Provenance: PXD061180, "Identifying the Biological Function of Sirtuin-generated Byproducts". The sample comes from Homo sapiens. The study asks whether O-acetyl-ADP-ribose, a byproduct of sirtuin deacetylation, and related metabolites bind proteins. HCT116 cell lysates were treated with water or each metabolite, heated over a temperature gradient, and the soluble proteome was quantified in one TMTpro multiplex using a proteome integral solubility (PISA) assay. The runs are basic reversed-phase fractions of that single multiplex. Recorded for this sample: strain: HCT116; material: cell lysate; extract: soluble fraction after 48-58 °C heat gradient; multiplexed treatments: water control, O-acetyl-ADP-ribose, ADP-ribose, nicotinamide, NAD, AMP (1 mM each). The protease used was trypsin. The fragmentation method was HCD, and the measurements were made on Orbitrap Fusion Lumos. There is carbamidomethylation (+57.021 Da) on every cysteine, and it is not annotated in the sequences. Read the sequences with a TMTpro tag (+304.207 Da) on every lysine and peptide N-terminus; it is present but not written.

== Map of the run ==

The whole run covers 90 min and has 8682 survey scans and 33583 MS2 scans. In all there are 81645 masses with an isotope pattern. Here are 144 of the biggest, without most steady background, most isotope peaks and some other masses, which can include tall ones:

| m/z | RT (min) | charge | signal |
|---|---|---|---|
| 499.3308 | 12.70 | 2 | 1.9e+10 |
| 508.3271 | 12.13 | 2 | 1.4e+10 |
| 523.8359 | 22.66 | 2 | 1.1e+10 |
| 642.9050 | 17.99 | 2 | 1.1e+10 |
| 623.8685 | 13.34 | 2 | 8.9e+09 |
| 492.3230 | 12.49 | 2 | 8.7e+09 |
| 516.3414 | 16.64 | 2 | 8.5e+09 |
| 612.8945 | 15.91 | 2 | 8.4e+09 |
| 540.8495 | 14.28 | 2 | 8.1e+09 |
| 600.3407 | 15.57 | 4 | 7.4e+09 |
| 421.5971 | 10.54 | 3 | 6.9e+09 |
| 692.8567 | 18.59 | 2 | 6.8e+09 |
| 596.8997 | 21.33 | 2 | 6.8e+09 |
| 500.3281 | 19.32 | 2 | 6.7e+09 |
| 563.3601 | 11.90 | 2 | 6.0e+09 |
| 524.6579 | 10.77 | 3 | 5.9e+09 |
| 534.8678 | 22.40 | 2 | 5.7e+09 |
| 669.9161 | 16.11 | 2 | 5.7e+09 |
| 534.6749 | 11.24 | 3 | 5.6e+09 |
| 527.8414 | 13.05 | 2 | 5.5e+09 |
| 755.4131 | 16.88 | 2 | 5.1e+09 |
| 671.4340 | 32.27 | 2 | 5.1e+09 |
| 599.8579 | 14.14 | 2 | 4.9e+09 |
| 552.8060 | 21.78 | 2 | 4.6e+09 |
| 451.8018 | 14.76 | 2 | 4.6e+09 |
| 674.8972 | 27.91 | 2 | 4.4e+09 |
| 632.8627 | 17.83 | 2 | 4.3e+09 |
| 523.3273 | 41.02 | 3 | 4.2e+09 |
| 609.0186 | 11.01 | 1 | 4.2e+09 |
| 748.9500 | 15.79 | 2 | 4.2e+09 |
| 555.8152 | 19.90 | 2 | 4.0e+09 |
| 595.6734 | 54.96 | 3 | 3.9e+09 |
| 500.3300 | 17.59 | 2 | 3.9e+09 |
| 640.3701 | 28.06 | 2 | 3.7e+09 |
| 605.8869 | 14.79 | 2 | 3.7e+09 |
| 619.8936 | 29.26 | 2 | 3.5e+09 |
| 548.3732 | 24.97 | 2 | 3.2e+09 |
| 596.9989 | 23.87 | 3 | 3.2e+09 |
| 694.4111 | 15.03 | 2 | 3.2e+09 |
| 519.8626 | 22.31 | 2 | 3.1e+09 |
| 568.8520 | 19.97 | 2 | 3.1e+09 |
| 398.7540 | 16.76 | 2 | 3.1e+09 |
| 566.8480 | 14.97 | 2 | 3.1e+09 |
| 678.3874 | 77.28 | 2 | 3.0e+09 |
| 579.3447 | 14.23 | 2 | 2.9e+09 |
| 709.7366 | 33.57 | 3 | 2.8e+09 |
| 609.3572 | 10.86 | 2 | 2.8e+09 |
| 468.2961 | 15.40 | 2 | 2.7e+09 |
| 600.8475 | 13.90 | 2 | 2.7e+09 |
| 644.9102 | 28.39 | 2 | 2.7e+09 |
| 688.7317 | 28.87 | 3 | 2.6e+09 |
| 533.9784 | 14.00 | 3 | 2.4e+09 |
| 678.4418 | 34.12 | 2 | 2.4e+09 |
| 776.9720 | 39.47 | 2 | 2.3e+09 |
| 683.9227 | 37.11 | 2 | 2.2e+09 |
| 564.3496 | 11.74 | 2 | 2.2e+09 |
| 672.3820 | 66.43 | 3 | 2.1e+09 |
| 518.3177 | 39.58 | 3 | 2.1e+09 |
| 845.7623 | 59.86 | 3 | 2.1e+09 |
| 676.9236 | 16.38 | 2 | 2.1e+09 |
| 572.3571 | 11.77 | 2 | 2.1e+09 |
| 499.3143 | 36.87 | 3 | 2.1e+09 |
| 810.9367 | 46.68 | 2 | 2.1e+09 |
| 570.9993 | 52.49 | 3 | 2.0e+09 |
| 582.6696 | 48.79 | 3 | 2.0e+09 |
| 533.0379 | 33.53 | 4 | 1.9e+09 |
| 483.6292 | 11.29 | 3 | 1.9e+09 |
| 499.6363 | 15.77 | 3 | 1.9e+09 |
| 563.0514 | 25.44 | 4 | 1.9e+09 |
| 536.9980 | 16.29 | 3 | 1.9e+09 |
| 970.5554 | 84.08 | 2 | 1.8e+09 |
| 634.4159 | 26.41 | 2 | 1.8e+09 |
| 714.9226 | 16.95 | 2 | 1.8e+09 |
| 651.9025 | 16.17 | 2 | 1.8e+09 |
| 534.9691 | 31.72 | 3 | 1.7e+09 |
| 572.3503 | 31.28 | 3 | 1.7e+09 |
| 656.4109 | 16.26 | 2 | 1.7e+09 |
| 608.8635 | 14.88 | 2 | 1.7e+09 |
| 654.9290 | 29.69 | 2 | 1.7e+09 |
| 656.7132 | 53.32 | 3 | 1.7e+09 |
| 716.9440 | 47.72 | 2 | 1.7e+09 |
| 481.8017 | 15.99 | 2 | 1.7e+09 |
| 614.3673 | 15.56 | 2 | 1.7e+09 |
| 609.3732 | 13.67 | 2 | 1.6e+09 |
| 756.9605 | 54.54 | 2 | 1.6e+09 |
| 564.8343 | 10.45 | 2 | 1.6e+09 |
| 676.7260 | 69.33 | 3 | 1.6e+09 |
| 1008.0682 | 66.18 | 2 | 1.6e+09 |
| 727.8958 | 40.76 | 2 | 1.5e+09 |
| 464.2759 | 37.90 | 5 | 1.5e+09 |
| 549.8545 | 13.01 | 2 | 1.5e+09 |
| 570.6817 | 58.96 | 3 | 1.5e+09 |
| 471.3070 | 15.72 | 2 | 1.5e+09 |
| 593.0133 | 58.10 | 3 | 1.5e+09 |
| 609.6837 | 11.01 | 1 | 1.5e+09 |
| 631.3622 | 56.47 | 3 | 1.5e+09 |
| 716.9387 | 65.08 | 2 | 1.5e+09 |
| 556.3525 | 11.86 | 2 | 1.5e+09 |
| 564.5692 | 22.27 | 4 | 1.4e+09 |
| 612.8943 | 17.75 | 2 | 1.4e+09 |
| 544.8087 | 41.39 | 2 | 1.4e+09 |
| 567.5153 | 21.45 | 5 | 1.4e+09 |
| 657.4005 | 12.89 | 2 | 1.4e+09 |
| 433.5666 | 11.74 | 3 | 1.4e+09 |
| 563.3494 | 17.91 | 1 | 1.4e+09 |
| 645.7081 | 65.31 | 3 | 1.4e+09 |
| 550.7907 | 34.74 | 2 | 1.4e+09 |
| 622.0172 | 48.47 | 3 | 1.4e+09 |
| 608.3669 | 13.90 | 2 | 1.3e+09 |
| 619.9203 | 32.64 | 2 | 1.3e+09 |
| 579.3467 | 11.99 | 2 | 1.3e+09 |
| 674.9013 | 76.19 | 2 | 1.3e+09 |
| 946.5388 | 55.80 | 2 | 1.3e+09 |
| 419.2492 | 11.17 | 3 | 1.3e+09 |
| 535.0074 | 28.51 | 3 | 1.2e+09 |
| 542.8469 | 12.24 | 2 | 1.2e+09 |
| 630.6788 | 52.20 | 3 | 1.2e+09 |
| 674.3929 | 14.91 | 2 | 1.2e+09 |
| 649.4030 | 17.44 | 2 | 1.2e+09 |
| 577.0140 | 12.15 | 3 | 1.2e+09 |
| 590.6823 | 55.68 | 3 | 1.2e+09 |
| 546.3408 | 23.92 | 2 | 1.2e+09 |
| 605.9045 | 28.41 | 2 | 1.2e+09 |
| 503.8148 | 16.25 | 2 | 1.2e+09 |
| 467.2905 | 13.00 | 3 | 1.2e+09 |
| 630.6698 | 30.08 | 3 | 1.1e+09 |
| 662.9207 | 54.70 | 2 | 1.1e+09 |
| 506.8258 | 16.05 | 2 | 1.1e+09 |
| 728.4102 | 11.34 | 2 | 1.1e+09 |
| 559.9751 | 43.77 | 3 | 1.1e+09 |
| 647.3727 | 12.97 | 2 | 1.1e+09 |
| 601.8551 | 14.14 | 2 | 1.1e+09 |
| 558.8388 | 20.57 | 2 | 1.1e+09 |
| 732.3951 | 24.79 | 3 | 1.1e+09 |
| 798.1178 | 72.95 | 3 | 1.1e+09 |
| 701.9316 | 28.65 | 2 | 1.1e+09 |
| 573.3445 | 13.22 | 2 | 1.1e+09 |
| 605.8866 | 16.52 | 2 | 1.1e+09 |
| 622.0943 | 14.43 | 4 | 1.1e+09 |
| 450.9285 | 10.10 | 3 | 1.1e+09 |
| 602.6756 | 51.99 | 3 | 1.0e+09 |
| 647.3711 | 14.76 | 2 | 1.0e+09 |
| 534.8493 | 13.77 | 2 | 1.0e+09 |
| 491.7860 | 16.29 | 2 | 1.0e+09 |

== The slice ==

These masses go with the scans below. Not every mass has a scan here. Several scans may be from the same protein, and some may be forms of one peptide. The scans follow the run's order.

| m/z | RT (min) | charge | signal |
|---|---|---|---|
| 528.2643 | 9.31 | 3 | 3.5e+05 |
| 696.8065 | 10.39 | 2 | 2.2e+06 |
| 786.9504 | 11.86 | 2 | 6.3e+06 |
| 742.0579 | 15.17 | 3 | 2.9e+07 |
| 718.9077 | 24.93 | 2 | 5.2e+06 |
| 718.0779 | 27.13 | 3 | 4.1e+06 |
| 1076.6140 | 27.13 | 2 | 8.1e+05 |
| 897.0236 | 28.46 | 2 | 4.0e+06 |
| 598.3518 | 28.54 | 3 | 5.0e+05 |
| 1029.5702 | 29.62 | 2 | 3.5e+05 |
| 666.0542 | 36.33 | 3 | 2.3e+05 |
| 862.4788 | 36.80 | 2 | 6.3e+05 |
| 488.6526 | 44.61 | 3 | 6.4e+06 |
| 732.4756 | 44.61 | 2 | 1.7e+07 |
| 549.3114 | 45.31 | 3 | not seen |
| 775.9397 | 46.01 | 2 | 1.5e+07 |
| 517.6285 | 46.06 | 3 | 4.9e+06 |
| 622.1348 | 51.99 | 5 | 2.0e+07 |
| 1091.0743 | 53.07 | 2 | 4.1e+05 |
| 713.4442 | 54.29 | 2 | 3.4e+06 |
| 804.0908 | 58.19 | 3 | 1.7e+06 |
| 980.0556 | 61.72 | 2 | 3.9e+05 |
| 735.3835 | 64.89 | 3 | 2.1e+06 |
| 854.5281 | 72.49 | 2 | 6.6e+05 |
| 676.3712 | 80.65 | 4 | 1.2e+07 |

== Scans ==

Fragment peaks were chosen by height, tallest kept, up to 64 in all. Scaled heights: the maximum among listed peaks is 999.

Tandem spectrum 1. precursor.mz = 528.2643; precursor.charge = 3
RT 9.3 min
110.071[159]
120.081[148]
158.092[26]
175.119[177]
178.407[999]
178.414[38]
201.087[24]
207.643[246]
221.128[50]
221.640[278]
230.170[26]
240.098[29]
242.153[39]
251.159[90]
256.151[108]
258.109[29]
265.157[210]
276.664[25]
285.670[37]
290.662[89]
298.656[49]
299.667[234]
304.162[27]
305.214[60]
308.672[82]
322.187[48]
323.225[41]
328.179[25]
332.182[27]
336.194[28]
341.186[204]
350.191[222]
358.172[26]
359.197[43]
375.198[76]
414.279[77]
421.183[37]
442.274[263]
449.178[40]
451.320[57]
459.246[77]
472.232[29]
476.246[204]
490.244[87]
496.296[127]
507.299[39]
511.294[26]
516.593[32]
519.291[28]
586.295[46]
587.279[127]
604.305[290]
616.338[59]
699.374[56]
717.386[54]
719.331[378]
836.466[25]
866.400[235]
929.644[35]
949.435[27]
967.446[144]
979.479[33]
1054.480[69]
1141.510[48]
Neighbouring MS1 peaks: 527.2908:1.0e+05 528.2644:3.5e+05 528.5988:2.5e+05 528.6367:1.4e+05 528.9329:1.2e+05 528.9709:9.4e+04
Peptide matches:
1) HSSTFDQTAER	confident
Peaks accounted for: 175.119 [y_1], 304.162 [y_2], 375.198 [y_3], 476.246 [y_4], 604.305 [y_5], 719.331 [y_6], 866.400 [y_7], 967.446 [y_8], 1054.480 [y_9], 1141.510 [y_10], 442.274 [b_1], 221.640 [b_1^2], 265.157 [b_2^2], 616.338 [b_3], 308.672 [b_3^2], 717.386 [b_4], 359.197 [b_4^2], 979.479 [b_6], 490.244 [b_6^2], 158.092 [y_1-NH3], 358.172 [y_3-NH3], 586.295 [y_5-H2O], 587.279 [y_5-NH3], 949.435 [y_8-H2O], 511.294 [b_2-H2O], 256.151 [b_2-H2O^2], 299.667 [b_3-H2O^2], 699.374 [b_4-H2O], 350.191 [b_4-H2O^2], 414.279 [a_1], 201.087 [internal-AE], 110.071 [imm. H], 120.081 [imm. F], 305.214 [tag ion]

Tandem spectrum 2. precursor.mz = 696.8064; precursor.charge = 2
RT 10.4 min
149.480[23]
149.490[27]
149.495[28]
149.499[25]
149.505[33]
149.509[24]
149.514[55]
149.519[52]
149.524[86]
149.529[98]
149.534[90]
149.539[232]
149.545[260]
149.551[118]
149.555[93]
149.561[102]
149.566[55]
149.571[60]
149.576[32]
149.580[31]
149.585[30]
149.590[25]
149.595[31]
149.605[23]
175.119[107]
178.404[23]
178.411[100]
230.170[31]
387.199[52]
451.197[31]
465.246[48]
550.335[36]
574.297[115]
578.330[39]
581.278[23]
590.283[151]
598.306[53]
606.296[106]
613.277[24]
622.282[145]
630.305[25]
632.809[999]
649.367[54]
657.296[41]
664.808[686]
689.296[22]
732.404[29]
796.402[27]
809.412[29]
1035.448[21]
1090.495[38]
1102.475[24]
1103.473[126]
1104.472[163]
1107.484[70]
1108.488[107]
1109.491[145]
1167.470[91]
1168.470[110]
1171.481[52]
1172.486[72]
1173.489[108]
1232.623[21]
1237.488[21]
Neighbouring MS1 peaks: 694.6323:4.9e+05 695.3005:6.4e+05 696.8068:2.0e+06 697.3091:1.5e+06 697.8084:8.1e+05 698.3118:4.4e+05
Peptide matches:
1) CIAM[+15.9949]CM[+15.9949]DR	fairly confident
Peaks accounted for: 175.119 [y_1], 465.246 [b_1], 578.330 [b_2], 649.367 [b_3], 796.402 [b_4], 1103.473 [b_6], 732.404 [b_4-CH4SO], 550.335 [a_2], 664.808 [parent-CH4SO^2], 1104.472 [b_6 isotope]

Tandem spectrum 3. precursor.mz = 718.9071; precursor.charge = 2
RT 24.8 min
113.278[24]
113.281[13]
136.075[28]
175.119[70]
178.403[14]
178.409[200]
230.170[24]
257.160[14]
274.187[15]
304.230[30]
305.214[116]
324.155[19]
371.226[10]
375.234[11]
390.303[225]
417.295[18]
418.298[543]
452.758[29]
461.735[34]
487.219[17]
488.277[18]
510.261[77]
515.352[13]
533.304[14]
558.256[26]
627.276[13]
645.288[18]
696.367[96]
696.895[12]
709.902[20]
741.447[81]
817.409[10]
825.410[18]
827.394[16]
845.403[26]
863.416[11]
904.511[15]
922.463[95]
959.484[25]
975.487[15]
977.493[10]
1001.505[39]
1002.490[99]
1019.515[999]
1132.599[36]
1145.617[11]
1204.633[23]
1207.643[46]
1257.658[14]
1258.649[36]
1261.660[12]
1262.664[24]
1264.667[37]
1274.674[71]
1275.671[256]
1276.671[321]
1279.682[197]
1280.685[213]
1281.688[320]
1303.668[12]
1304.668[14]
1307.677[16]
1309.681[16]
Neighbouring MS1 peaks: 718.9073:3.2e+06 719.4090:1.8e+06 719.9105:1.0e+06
Peptide matches:
1) LPPEYASTVR	confident
Peaks accounted for: 175.119 [y_1], 274.187 [y_2], 375.234 [y_3], 533.304 [y_5], 696.367 [y_6], 825.410 [y_7], 922.463 [y_8], 461.735 [y_8^2], 1019.515 [y_9], 510.261 [y_9^2], 418.298 [b_1], 515.352 [b_2], 741.447 [b_4], 904.511 [b_5], 257.160 [y_2-NH3], 1001.505 [y_9-H2O], 1002.490 [y_9-NH3], 1145.617 [b_8-H2O], 390.303 [a_1], 709.902 [parent-H2O^2], 324.155 [internal-PPE], 487.219 [internal-PPEY], 558.256 [internal-PPEYA], 645.288 [internal-PPEYAS], 136.075 [imm. Y], 305.214 [tag ion]

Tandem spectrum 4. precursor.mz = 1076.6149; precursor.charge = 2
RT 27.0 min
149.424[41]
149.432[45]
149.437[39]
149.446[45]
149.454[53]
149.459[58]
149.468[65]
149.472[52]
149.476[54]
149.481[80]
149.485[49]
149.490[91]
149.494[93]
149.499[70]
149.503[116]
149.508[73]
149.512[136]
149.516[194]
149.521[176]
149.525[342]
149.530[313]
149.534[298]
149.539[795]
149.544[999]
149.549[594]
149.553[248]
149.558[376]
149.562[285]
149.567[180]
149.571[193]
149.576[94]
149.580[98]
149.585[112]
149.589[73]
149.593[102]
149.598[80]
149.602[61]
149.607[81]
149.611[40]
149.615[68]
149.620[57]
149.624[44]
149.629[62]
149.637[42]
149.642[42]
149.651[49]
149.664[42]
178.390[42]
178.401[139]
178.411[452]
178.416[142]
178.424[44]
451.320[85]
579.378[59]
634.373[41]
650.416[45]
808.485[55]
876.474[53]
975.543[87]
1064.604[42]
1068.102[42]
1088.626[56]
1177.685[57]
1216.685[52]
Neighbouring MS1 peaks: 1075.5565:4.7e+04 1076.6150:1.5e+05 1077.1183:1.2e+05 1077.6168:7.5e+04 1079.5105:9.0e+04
Peptide matches:
1) TVEQNVLQQSAAQK	fairly confident
Peaks accounted for: 451.320 [y_1], 579.378 [y_2], 650.416 [y_3], 808.485 [y_5], 1064.604 [y_7], 1177.685 [y_8], 634.373 [b_3], 876.474 [b_5], 975.543 [b_6], 1088.626 [b_7], 1216.685 [b_8], 1068.102 [parent-NH3^2]

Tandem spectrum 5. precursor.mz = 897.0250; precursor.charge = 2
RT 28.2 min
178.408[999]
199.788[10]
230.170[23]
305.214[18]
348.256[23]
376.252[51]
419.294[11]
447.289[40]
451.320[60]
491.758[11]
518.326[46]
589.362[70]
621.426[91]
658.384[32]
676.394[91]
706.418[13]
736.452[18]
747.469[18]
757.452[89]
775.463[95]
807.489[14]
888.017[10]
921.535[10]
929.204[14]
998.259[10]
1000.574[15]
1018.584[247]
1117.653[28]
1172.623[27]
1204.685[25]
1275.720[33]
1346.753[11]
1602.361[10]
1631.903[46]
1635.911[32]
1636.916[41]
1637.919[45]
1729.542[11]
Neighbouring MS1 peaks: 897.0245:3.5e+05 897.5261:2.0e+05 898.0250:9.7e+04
Peptide matches:
1) AAAASVPNADGLK	confident
Peaks accounted for: 451.320 [y_1], 621.426 [y_3], 736.452 [y_4], 807.489 [y_5], 921.535 [y_6], 1018.584 [y_7], 1117.653 [y_8], 1204.685 [y_9], 1275.720 [y_10], 1346.753 [y_11], 376.252 [b_1], 447.289 [b_2], 518.326 [b_3], 589.362 [b_4], 676.394 [b_5], 775.463 [b_6], 1172.623 [b_10], 1000.574 [y_7-H2O], 658.384 [b_5-H2O], 757.452 [b_6-H2O], 348.256 [a_1], 419.294 [a_2], 747.469 [a_6], 888.017 [parent-H2O^2], 305.214 [tag ion]

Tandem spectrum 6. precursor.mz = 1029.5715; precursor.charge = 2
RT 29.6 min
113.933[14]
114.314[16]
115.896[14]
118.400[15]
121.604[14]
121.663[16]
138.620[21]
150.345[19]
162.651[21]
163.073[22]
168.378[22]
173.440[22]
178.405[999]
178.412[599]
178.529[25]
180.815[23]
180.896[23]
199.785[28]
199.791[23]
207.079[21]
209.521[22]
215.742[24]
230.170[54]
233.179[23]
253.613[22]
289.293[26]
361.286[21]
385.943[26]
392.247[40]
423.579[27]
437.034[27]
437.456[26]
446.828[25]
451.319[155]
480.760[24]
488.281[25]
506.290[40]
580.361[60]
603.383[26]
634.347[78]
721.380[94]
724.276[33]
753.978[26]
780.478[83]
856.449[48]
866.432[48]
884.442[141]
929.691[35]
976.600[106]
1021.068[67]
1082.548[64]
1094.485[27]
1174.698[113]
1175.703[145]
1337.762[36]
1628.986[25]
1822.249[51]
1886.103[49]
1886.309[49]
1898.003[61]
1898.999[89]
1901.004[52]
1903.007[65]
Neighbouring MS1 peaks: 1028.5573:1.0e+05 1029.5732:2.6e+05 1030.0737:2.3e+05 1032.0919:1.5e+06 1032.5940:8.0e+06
Peptide matches:
1) SNQSYPTPVTVEK	confident
Peaks accounted for: 451.319 [y_1], 580.361 [y_2], 780.478 [y_4], 976.600 [y_6], 1174.698 [y_8], 1337.762 [y_9], 392.247 [b_1], 506.290 [b_2], 634.347 [b_3], 721.380 [b_4], 884.442 [b_5], 1082.548 [b_7], 488.281 [b_2-H2O], 866.432 [b_5-H2O], 856.449 [a_5], 1175.703 [y_8 isotope]

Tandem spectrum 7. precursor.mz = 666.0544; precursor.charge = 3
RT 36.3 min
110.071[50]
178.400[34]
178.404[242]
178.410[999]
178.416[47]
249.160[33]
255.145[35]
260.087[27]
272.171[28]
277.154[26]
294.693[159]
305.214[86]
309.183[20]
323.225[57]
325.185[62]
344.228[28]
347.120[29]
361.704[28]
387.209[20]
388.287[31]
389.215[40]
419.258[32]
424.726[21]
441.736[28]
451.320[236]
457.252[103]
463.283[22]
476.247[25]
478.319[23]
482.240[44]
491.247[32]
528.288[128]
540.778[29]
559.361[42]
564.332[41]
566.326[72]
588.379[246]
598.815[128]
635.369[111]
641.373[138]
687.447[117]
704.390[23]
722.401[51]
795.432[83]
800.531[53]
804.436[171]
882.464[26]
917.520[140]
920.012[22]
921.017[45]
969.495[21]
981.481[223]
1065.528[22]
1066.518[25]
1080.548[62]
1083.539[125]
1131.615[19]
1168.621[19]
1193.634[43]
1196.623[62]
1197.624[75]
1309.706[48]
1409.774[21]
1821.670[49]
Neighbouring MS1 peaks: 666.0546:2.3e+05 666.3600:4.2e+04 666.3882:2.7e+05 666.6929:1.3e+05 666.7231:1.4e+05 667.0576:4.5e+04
Peptide matches:
1) NFTQSSNLIVHK	confident
Peaks accounted for: 451.320 [y_1], 588.379 [y_2], 294.693 [y_2^2], 687.447 [y_3], 344.228 [y_3^2], 800.531 [y_4], 419.258 [b_1], 566.326 [b_2], 795.432 [b_4], 882.464 [b_5], 969.495 [b_6], 1083.539 [b_7], 1196.623 [b_8], 1309.706 [b_9], 1065.528 [b_7-H2O], 1066.518 [b_7-NH3], 1168.621 [a_8], 110.071 [imm. H], 305.214 [tag ion], 1197.624 [b_8 isotope]

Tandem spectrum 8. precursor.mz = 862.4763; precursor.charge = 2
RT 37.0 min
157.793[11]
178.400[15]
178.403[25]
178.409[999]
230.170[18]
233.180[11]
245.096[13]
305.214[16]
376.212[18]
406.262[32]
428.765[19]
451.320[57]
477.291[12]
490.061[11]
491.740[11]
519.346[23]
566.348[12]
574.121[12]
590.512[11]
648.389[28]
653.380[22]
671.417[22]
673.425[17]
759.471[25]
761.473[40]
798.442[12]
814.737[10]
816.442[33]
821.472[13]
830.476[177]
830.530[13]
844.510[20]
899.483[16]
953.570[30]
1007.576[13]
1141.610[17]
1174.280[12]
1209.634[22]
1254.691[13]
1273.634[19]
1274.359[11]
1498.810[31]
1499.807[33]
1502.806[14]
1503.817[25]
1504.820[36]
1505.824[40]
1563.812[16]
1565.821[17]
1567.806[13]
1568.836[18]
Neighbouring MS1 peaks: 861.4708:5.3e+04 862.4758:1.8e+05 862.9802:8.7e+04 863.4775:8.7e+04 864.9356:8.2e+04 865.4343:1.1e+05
Peptide matches:
1) TIELM[+15.9949]YSDK	fairly confident
Peaks accounted for: 451.320 [y_1], 566.348 [y_2], 653.380 [y_3], 816.442 [y_4], 406.262 [b_1], 519.346 [b_2], 648.389 [b_3], 761.473 [b_4], 1273.634 [b_8], 899.483 [y_5-CH4SO], 1141.610 [y_7-CH4SO], 1254.691 [y_8-CH4SO], 844.510 [b_5-CH4SO], 1007.576 [b_6-CH4SO], 1209.634 [b_8-CH4SO], 830.476 [parent-CH4SO^2], 305.214 [tag ion]

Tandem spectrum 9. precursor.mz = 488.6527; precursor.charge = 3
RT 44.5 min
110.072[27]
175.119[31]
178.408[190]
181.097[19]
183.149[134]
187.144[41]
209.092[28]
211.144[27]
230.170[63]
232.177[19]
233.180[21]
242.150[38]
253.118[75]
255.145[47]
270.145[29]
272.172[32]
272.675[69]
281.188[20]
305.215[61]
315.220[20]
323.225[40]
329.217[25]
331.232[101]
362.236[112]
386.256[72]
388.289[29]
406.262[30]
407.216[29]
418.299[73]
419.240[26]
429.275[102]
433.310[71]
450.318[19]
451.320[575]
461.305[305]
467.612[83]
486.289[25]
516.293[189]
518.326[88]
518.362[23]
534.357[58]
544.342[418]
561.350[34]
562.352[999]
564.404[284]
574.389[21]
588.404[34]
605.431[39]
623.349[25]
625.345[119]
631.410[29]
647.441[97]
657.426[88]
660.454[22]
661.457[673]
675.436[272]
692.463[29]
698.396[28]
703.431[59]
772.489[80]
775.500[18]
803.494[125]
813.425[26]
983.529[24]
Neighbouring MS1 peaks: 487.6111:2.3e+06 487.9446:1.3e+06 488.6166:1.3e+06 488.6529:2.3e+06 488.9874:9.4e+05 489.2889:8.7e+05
Peptide matches:
1) GVTIQPLK	confident
Peaks accounted for: 451.320 [y_1], 564.404 [y_2], 661.457 [y_3], 331.232 [y_3^2], 362.236 [b_1], 461.305 [b_2], 562.352 [b_3], 675.436 [b_4], 803.494 [b_5], 772.489 [y_4-NH3], 544.342 [b_3-H2O], 657.426 [b_4-H2O], 433.310 [a_2], 534.357 [a_3], 647.441 [a_4], 775.500 [a_5], 183.149 [internal-PL-CO], 211.144 [internal-PL], 242.150 [internal-IQ], 305.215 [tag ion]

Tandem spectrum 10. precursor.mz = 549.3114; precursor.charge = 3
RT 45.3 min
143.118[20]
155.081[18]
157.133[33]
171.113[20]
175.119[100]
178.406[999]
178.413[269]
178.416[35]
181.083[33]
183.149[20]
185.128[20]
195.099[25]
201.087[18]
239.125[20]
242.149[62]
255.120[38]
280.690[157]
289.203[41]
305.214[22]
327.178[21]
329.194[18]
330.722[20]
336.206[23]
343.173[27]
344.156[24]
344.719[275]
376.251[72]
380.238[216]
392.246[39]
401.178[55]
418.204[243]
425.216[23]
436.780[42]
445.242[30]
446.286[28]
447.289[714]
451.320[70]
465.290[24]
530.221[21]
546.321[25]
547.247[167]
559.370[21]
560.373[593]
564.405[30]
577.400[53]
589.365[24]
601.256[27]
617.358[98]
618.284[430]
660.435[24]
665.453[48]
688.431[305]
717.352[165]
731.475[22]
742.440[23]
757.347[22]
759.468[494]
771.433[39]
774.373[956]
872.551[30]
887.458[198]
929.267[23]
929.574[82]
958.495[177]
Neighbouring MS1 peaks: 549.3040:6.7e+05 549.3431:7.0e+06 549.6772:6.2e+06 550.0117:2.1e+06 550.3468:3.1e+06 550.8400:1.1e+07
Peptide matches:
1) AALQALGVAEGGER	confident
Peaks accounted for: 175.119 [y_1], 418.204 [y_4], 547.247 [y_5], 618.284 [y_6], 717.352 [y_7], 774.373 [y_8], 887.458 [y_9], 958.495 [y_10], 376.251 [b_1], 447.289 [b_2], 560.373 [b_3], 688.431 [b_4], 759.468 [b_5], 872.551 [b_6], 929.574 [b_7], 343.173 [y_3-H2O], 344.156 [y_3-NH3], 401.178 [y_4-NH3], 530.221 [y_5-NH3], 601.256 [y_6-NH3], 757.347 [y_8-NH3], 742.440 [b_5-NH3], 660.435 [a_4], 731.475 [a_5], 143.118 [internal-LG-CO], 157.133 [internal-AL-CO], 171.113 [internal-LG], 185.128 [internal-AL], 201.087 [internal-AE], 242.149 [internal-LQ], 305.214 [tag ion]

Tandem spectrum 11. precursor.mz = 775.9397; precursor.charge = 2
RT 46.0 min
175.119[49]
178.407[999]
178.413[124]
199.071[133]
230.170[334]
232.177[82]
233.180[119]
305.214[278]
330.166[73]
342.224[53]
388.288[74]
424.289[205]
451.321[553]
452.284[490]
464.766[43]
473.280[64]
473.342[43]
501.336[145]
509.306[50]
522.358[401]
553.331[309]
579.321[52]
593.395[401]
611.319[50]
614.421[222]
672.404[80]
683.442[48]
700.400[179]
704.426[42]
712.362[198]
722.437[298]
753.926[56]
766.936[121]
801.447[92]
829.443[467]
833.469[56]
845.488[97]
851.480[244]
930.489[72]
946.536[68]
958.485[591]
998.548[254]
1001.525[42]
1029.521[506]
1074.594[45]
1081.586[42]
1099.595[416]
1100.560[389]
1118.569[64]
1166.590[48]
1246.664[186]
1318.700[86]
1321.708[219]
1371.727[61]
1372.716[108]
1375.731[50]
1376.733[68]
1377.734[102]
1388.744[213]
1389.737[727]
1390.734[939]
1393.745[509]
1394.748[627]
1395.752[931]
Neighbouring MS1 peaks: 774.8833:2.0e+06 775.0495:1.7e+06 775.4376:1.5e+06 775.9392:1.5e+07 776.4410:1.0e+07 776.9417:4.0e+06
Peptide matches:
1) FTFEEAAK	confident
Peaks accounted for: 451.321 [y_1], 522.358 [y_2], 593.395 [y_3], 722.437 [y_4], 851.480 [y_5], 998.548 [y_6], 1099.595 [y_7], 452.284 [b_1], 553.331 [b_2], 700.400 [b_3], 829.443 [b_4], 958.485 [b_5], 1029.521 [b_6], 1100.560 [b_7], 704.426 [y_4-H2O], 833.469 [y_5-H2O], 1081.586 [y_7-H2O], 424.289 [a_1], 672.404 [a_3], 801.447 [a_4], 930.489 [a_5], 1001.525 [a_6], 766.936 [parent-H2O^2], 305.214 [tag ion]

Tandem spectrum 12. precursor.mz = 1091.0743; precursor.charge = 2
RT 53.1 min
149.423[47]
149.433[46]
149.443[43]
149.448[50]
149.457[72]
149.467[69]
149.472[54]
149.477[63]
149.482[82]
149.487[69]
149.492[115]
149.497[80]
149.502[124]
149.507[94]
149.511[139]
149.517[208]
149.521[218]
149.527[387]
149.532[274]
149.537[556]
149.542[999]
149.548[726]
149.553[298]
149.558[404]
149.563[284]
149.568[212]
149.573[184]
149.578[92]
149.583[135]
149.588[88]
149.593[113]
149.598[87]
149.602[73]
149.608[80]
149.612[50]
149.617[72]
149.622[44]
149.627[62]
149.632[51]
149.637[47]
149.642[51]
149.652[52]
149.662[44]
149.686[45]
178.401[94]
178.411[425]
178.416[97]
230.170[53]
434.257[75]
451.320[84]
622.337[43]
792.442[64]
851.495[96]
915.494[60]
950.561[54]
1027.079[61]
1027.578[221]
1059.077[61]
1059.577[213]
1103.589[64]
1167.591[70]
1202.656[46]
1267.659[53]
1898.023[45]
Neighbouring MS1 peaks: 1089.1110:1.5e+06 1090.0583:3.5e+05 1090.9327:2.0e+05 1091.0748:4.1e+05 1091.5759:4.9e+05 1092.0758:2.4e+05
Peptide matches:
1) ETSGLM[+15.9949]LDVGPYM[+15.9949]K	fairly confident
Peaks accounted for: 451.320 [y_1], 915.494 [y_5], 434.257 [b_1], 622.337 [b_3], 792.442 [b_5], 1167.591 [b_8], 851.495 [y_5-CH4SO], 950.561 [y_6-CH4SO], 1103.589 [b_8-CH4SO], 1202.656 [b_9-CH4SO], 1059.077 [parent-CH4SO^2]

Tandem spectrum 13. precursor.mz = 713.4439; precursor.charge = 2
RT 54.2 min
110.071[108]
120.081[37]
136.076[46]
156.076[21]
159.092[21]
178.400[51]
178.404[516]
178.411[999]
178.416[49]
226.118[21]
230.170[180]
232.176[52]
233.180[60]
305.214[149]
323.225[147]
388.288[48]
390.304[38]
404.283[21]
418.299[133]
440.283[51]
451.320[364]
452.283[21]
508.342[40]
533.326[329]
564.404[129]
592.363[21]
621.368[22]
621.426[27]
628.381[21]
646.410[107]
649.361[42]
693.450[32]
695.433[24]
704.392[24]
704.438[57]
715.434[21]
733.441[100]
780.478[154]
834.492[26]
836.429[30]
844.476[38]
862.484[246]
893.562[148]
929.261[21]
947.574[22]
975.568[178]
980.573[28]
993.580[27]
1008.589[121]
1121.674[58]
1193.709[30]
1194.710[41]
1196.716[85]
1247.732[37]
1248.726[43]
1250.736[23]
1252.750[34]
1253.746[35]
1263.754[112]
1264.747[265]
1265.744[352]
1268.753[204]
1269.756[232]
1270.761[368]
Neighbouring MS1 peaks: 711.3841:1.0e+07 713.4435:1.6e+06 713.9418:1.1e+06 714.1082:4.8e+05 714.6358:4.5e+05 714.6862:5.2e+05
Peptide matches:
1) LDISEIK	confident
Peaks accounted for: 451.320 [y_1], 564.404 [y_2], 693.450 [y_3], 780.478 [y_4], 893.562 [y_5], 1008.589 [y_6], 418.299 [b_1], 533.326 [b_2], 646.410 [b_3], 733.441 [b_4], 862.484 [b_5], 975.568 [b_6], 715.434 [b_4-H2O], 844.476 [b_5-H2O], 390.304 [a_1], 834.492 [a_5], 947.574 [a_6], 704.438 [parent-H2O^2], 305.214 [tag ion]

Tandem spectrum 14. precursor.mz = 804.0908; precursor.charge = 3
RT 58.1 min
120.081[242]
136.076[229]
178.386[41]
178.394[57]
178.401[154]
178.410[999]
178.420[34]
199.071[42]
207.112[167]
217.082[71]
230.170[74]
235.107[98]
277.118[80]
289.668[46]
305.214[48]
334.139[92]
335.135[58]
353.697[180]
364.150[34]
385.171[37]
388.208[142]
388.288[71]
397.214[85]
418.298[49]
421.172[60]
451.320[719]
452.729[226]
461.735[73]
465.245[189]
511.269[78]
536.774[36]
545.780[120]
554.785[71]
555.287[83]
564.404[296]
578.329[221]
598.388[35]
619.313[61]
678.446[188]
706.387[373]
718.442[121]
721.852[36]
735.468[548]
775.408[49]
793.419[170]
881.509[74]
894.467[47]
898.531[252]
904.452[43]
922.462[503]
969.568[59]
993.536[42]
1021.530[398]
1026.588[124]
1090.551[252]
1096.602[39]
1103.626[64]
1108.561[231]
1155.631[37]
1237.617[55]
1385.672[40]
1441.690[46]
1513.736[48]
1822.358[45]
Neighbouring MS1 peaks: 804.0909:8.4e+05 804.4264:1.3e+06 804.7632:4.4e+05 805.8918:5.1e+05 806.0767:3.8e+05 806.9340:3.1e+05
Peptide matches:
1) CIQSEVSFEGAYGNLK	confident
Peaks accounted for: 451.320 [y_1], 564.404 [y_2], 678.446 [y_3], 735.468 [y_4], 898.531 [y_5], 969.568 [y_6], 1026.588 [y_7], 1155.631 [y_8], 465.245 [b_1], 578.329 [b_2], 706.387 [b_3], 793.419 [b_4], 922.462 [b_5], 1021.530 [b_6], 1108.561 [b_7], 1441.690 [b_10], 718.442 [y_4-NH3], 881.509 [y_5-NH3], 775.408 [b_4-H2O], 904.452 [b_5-H2O], 1090.551 [b_7-H2O], 1237.617 [b_8-H2O], 894.467 [a_5], 993.536 [a_6], 199.071 [internal-SE-H2O], 207.112 [internal-SF-CO], 217.082 [internal-SE], 235.107 [internal-SF], 277.118 [internal-FE], 334.139 [internal-FEG], 335.135 [internal-YGN], 364.150 [internal-SFE], 421.172 [internal-SFEG], 120.081 [imm. F], 136.076 [imm. Y], 305.214 [tag ion]

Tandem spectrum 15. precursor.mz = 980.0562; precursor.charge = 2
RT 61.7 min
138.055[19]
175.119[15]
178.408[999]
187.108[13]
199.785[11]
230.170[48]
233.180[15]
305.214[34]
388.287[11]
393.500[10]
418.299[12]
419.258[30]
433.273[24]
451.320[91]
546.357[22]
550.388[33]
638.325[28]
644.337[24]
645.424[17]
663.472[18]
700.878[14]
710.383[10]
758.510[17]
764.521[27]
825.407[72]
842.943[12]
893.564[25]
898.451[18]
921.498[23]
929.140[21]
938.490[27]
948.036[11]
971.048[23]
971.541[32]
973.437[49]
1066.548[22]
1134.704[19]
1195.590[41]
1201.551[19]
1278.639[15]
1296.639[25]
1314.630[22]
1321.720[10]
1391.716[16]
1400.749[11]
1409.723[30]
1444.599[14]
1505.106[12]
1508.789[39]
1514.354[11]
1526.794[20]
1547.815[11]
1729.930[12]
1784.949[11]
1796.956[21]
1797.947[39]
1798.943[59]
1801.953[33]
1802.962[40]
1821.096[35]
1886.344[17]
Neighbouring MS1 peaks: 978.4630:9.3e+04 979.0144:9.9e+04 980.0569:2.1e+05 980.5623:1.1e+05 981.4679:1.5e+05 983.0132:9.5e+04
Peptide matches: none found

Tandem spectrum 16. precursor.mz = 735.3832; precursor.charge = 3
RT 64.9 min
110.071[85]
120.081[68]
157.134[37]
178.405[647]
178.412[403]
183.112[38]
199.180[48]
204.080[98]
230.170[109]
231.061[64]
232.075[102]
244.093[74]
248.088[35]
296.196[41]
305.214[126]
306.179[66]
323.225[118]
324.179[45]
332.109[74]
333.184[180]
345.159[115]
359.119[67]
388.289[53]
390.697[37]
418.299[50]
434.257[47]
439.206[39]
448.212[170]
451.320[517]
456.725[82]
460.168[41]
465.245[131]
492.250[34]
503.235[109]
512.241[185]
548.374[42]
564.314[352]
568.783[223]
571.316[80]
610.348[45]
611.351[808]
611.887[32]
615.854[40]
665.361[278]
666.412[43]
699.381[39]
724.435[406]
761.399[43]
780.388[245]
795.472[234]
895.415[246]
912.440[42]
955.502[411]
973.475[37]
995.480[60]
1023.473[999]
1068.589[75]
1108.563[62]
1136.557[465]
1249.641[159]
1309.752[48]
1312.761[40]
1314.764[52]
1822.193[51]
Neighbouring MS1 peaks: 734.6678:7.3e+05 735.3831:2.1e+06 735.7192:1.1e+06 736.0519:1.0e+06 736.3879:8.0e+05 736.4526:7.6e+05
Peptide matches:
1) CVTDDQLICALCK	confident
Peaks accounted for: 451.320 [y_1], 611.351 [y_2], 306.179 [y_2^2], 724.435 [y_3], 795.472 [y_4], 955.502 [y_5], 1068.589 [y_6], 465.245 [b_1], 564.314 [b_2], 665.361 [b_3], 780.388 [b_4], 895.415 [b_5], 1023.473 [b_6], 1136.557 [b_7], 1249.641 [b_8], 995.480 [a_6], 1108.563 [a_7], 204.080 [internal-CA-CO], 231.061 [internal-DD], 232.075 [internal-CA], 244.093 [internal-DQ], 332.109 [internal-TDD], 345.159 [internal-ICA], 359.119 [internal-DDQ], 460.168 [internal-TDDQ], 305.214 [tag ion]

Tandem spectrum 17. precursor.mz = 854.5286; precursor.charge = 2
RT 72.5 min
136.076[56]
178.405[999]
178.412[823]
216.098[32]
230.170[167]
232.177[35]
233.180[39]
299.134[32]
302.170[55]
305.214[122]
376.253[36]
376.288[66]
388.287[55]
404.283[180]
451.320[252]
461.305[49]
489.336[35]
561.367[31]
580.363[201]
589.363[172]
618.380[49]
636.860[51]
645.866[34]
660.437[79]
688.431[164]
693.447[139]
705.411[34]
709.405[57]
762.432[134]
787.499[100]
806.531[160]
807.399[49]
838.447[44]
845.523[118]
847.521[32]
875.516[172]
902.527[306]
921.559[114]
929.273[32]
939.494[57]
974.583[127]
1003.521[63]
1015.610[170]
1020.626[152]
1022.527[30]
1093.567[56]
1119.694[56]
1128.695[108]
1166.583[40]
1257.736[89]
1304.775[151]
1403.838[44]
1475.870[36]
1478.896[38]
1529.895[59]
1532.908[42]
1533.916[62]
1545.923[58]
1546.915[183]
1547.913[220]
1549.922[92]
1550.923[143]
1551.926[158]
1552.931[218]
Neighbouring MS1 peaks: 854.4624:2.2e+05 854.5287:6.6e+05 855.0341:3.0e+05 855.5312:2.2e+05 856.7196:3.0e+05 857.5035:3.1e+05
Peptide matches:
1) VGQVVDIIEK	confident
Peaks accounted for: 451.320 [y_1], 580.363 [y_2], 693.447 [y_3], 806.531 [y_4], 921.559 [y_5], 1020.626 [y_6], 1119.694 [y_7], 1304.775 [y_9], 404.283 [b_1], 461.305 [b_2], 589.363 [b_3], 688.431 [b_4], 787.499 [b_5], 902.527 [b_6], 1015.610 [b_7], 1128.695 [b_8], 1257.736 [b_9], 376.288 [a_1], 561.367 [a_3], 660.437 [a_4], 845.523 [parent-H2O^2], 305.214 [tag ion]

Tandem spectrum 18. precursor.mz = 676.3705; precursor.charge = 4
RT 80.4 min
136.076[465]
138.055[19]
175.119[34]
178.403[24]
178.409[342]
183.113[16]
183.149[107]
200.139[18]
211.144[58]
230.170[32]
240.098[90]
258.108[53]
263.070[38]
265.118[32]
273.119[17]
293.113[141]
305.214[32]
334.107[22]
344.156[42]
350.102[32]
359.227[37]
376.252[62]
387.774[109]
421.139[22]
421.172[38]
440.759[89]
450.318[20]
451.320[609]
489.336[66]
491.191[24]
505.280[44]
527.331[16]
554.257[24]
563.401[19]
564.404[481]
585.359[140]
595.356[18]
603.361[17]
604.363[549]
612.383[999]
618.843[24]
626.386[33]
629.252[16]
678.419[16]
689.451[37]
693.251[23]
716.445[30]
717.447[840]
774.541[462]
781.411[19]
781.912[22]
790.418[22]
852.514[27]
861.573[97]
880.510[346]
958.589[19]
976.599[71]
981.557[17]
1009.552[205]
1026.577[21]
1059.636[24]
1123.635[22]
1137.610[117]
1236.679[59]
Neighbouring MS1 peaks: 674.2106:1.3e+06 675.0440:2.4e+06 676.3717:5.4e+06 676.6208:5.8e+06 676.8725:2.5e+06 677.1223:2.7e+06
Peptide matches:
1) AIDIYEQVGTNAM[+15.9949]DSPLLK	confident
Peaks accounted for: 451.320 [y_1], 564.404 [y_2], 774.541 [y_4], 387.774 [y_4^2], 861.573 [y_5], 976.599 [y_6], 1123.635 [y_7], 376.252 [b_1], 489.336 [b_2], 604.363 [b_3], 717.447 [b_4], 880.510 [b_5], 1009.552 [b_6], 1137.610 [b_7], 1236.679 [b_8], 958.589 [y_6-H2O], 1059.636 [y_7-CH4SO], 689.451 [a_4], 852.514 [a_5], 981.557 [a_6], 183.149 [internal-PL-CO], 211.144 [internal-PL], 240.098 [internal-EQ-H2O], 258.108 [internal-EQ], 263.070 [internal-M[+15.9949]D], 265.118 [internal-YE-CO], 273.119 [internal-GTN], 293.113 [internal-YE], 334.107 [internal-AM[+15.9949]D], 344.156 [internal-GTNA], 350.102 [internal-M[+15.9949]DS], 421.139 [internal-AM[+15.9949]DS], 421.172 [internal-YEQ], 136.076 [imm. Y], 305.214 [tag ion]

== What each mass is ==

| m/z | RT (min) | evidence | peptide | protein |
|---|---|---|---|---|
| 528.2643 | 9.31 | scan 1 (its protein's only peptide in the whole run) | HSSTFDQTAER | TSC22D2 (rests on one peptide) |
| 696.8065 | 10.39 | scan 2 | CIAM[+15.9949]CM[+15.9949]DR | TIMM13 |
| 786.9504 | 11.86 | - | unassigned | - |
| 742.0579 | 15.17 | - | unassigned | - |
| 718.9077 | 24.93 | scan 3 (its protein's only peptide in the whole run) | LPPEYASTVR | TAF7 (rests on one peptide) |
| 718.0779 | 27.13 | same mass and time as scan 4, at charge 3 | TVEQNVLQQSAAQK | USP25 |
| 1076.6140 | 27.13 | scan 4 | TVEQNVLQQSAAQK | USP25 |
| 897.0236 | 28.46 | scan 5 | AAAASVPNADGLK | SH3PXD2B |
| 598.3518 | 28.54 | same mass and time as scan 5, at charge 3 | AAAASVPNADGLK | SH3PXD2B |
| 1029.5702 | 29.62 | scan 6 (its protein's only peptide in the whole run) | SNQSYPTPVTVEK | RCBTB2 (rests on one peptide) |
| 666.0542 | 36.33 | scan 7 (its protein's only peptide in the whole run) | NFTQSSNLIVHK | ZNF195 (or a close relative) (rests on one peptide) |
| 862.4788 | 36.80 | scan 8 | TIELM[+15.9949]YSDK | USP25 |
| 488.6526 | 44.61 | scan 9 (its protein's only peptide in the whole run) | GVTIQPLK | MRPL15 (rests on one peptide) |
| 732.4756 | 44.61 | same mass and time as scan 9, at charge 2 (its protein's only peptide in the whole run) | GVTIQPLK | MRPL15 (rests on one peptide) |
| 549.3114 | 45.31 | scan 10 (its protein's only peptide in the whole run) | AALQALGVAEGGER | PIK3R2 (rests on one peptide) |
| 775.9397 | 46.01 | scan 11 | FTFEEAAK | VCAN |
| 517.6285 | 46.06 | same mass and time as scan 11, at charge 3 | FTFEEAAK | VCAN |
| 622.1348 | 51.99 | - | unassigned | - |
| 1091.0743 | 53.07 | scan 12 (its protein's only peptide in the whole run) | ETSGLM[+15.9949]LDVGPYM[+15.9949]K | LHPP (rests on one peptide) |
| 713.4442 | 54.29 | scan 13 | LDISEIK | VCAN |
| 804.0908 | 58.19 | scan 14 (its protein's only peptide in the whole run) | CIQSEVSFEGAYGNLK | SMG5 (rests on one peptide) |
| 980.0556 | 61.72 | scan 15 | unassigned | - |
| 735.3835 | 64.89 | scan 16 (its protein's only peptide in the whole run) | CVTDDQLICALCK | MID1 (rests on one peptide) |
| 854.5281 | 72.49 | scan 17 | VGQVVDIIEK | SH3PXD2B |
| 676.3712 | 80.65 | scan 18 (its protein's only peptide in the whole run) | AIDIYEQVGTNAM[+15.9949]DSPLLK | NAPA (rests on one peptide) |

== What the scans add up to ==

- Scans 4 and 8: 2 peptides of Ubiquitin carboxyl-terminal hydrolase 25 (USP25, Q9UHP3). These scans cover residues 2-15 and 576-584 of its 1055 residues.
- Scans 5 and 17: 2 peptides of SH3 and PX domain-containing protein 2B (SH3PXD2B, A1X283). These scans cover residues 175-184 and 839-851 of its 911 residues.
- Scans 11 and 13: 2 peptides of Versican core protein (VCAN, P13611). These scans cover residues 261-268 and 450-456 of its 3396 residues.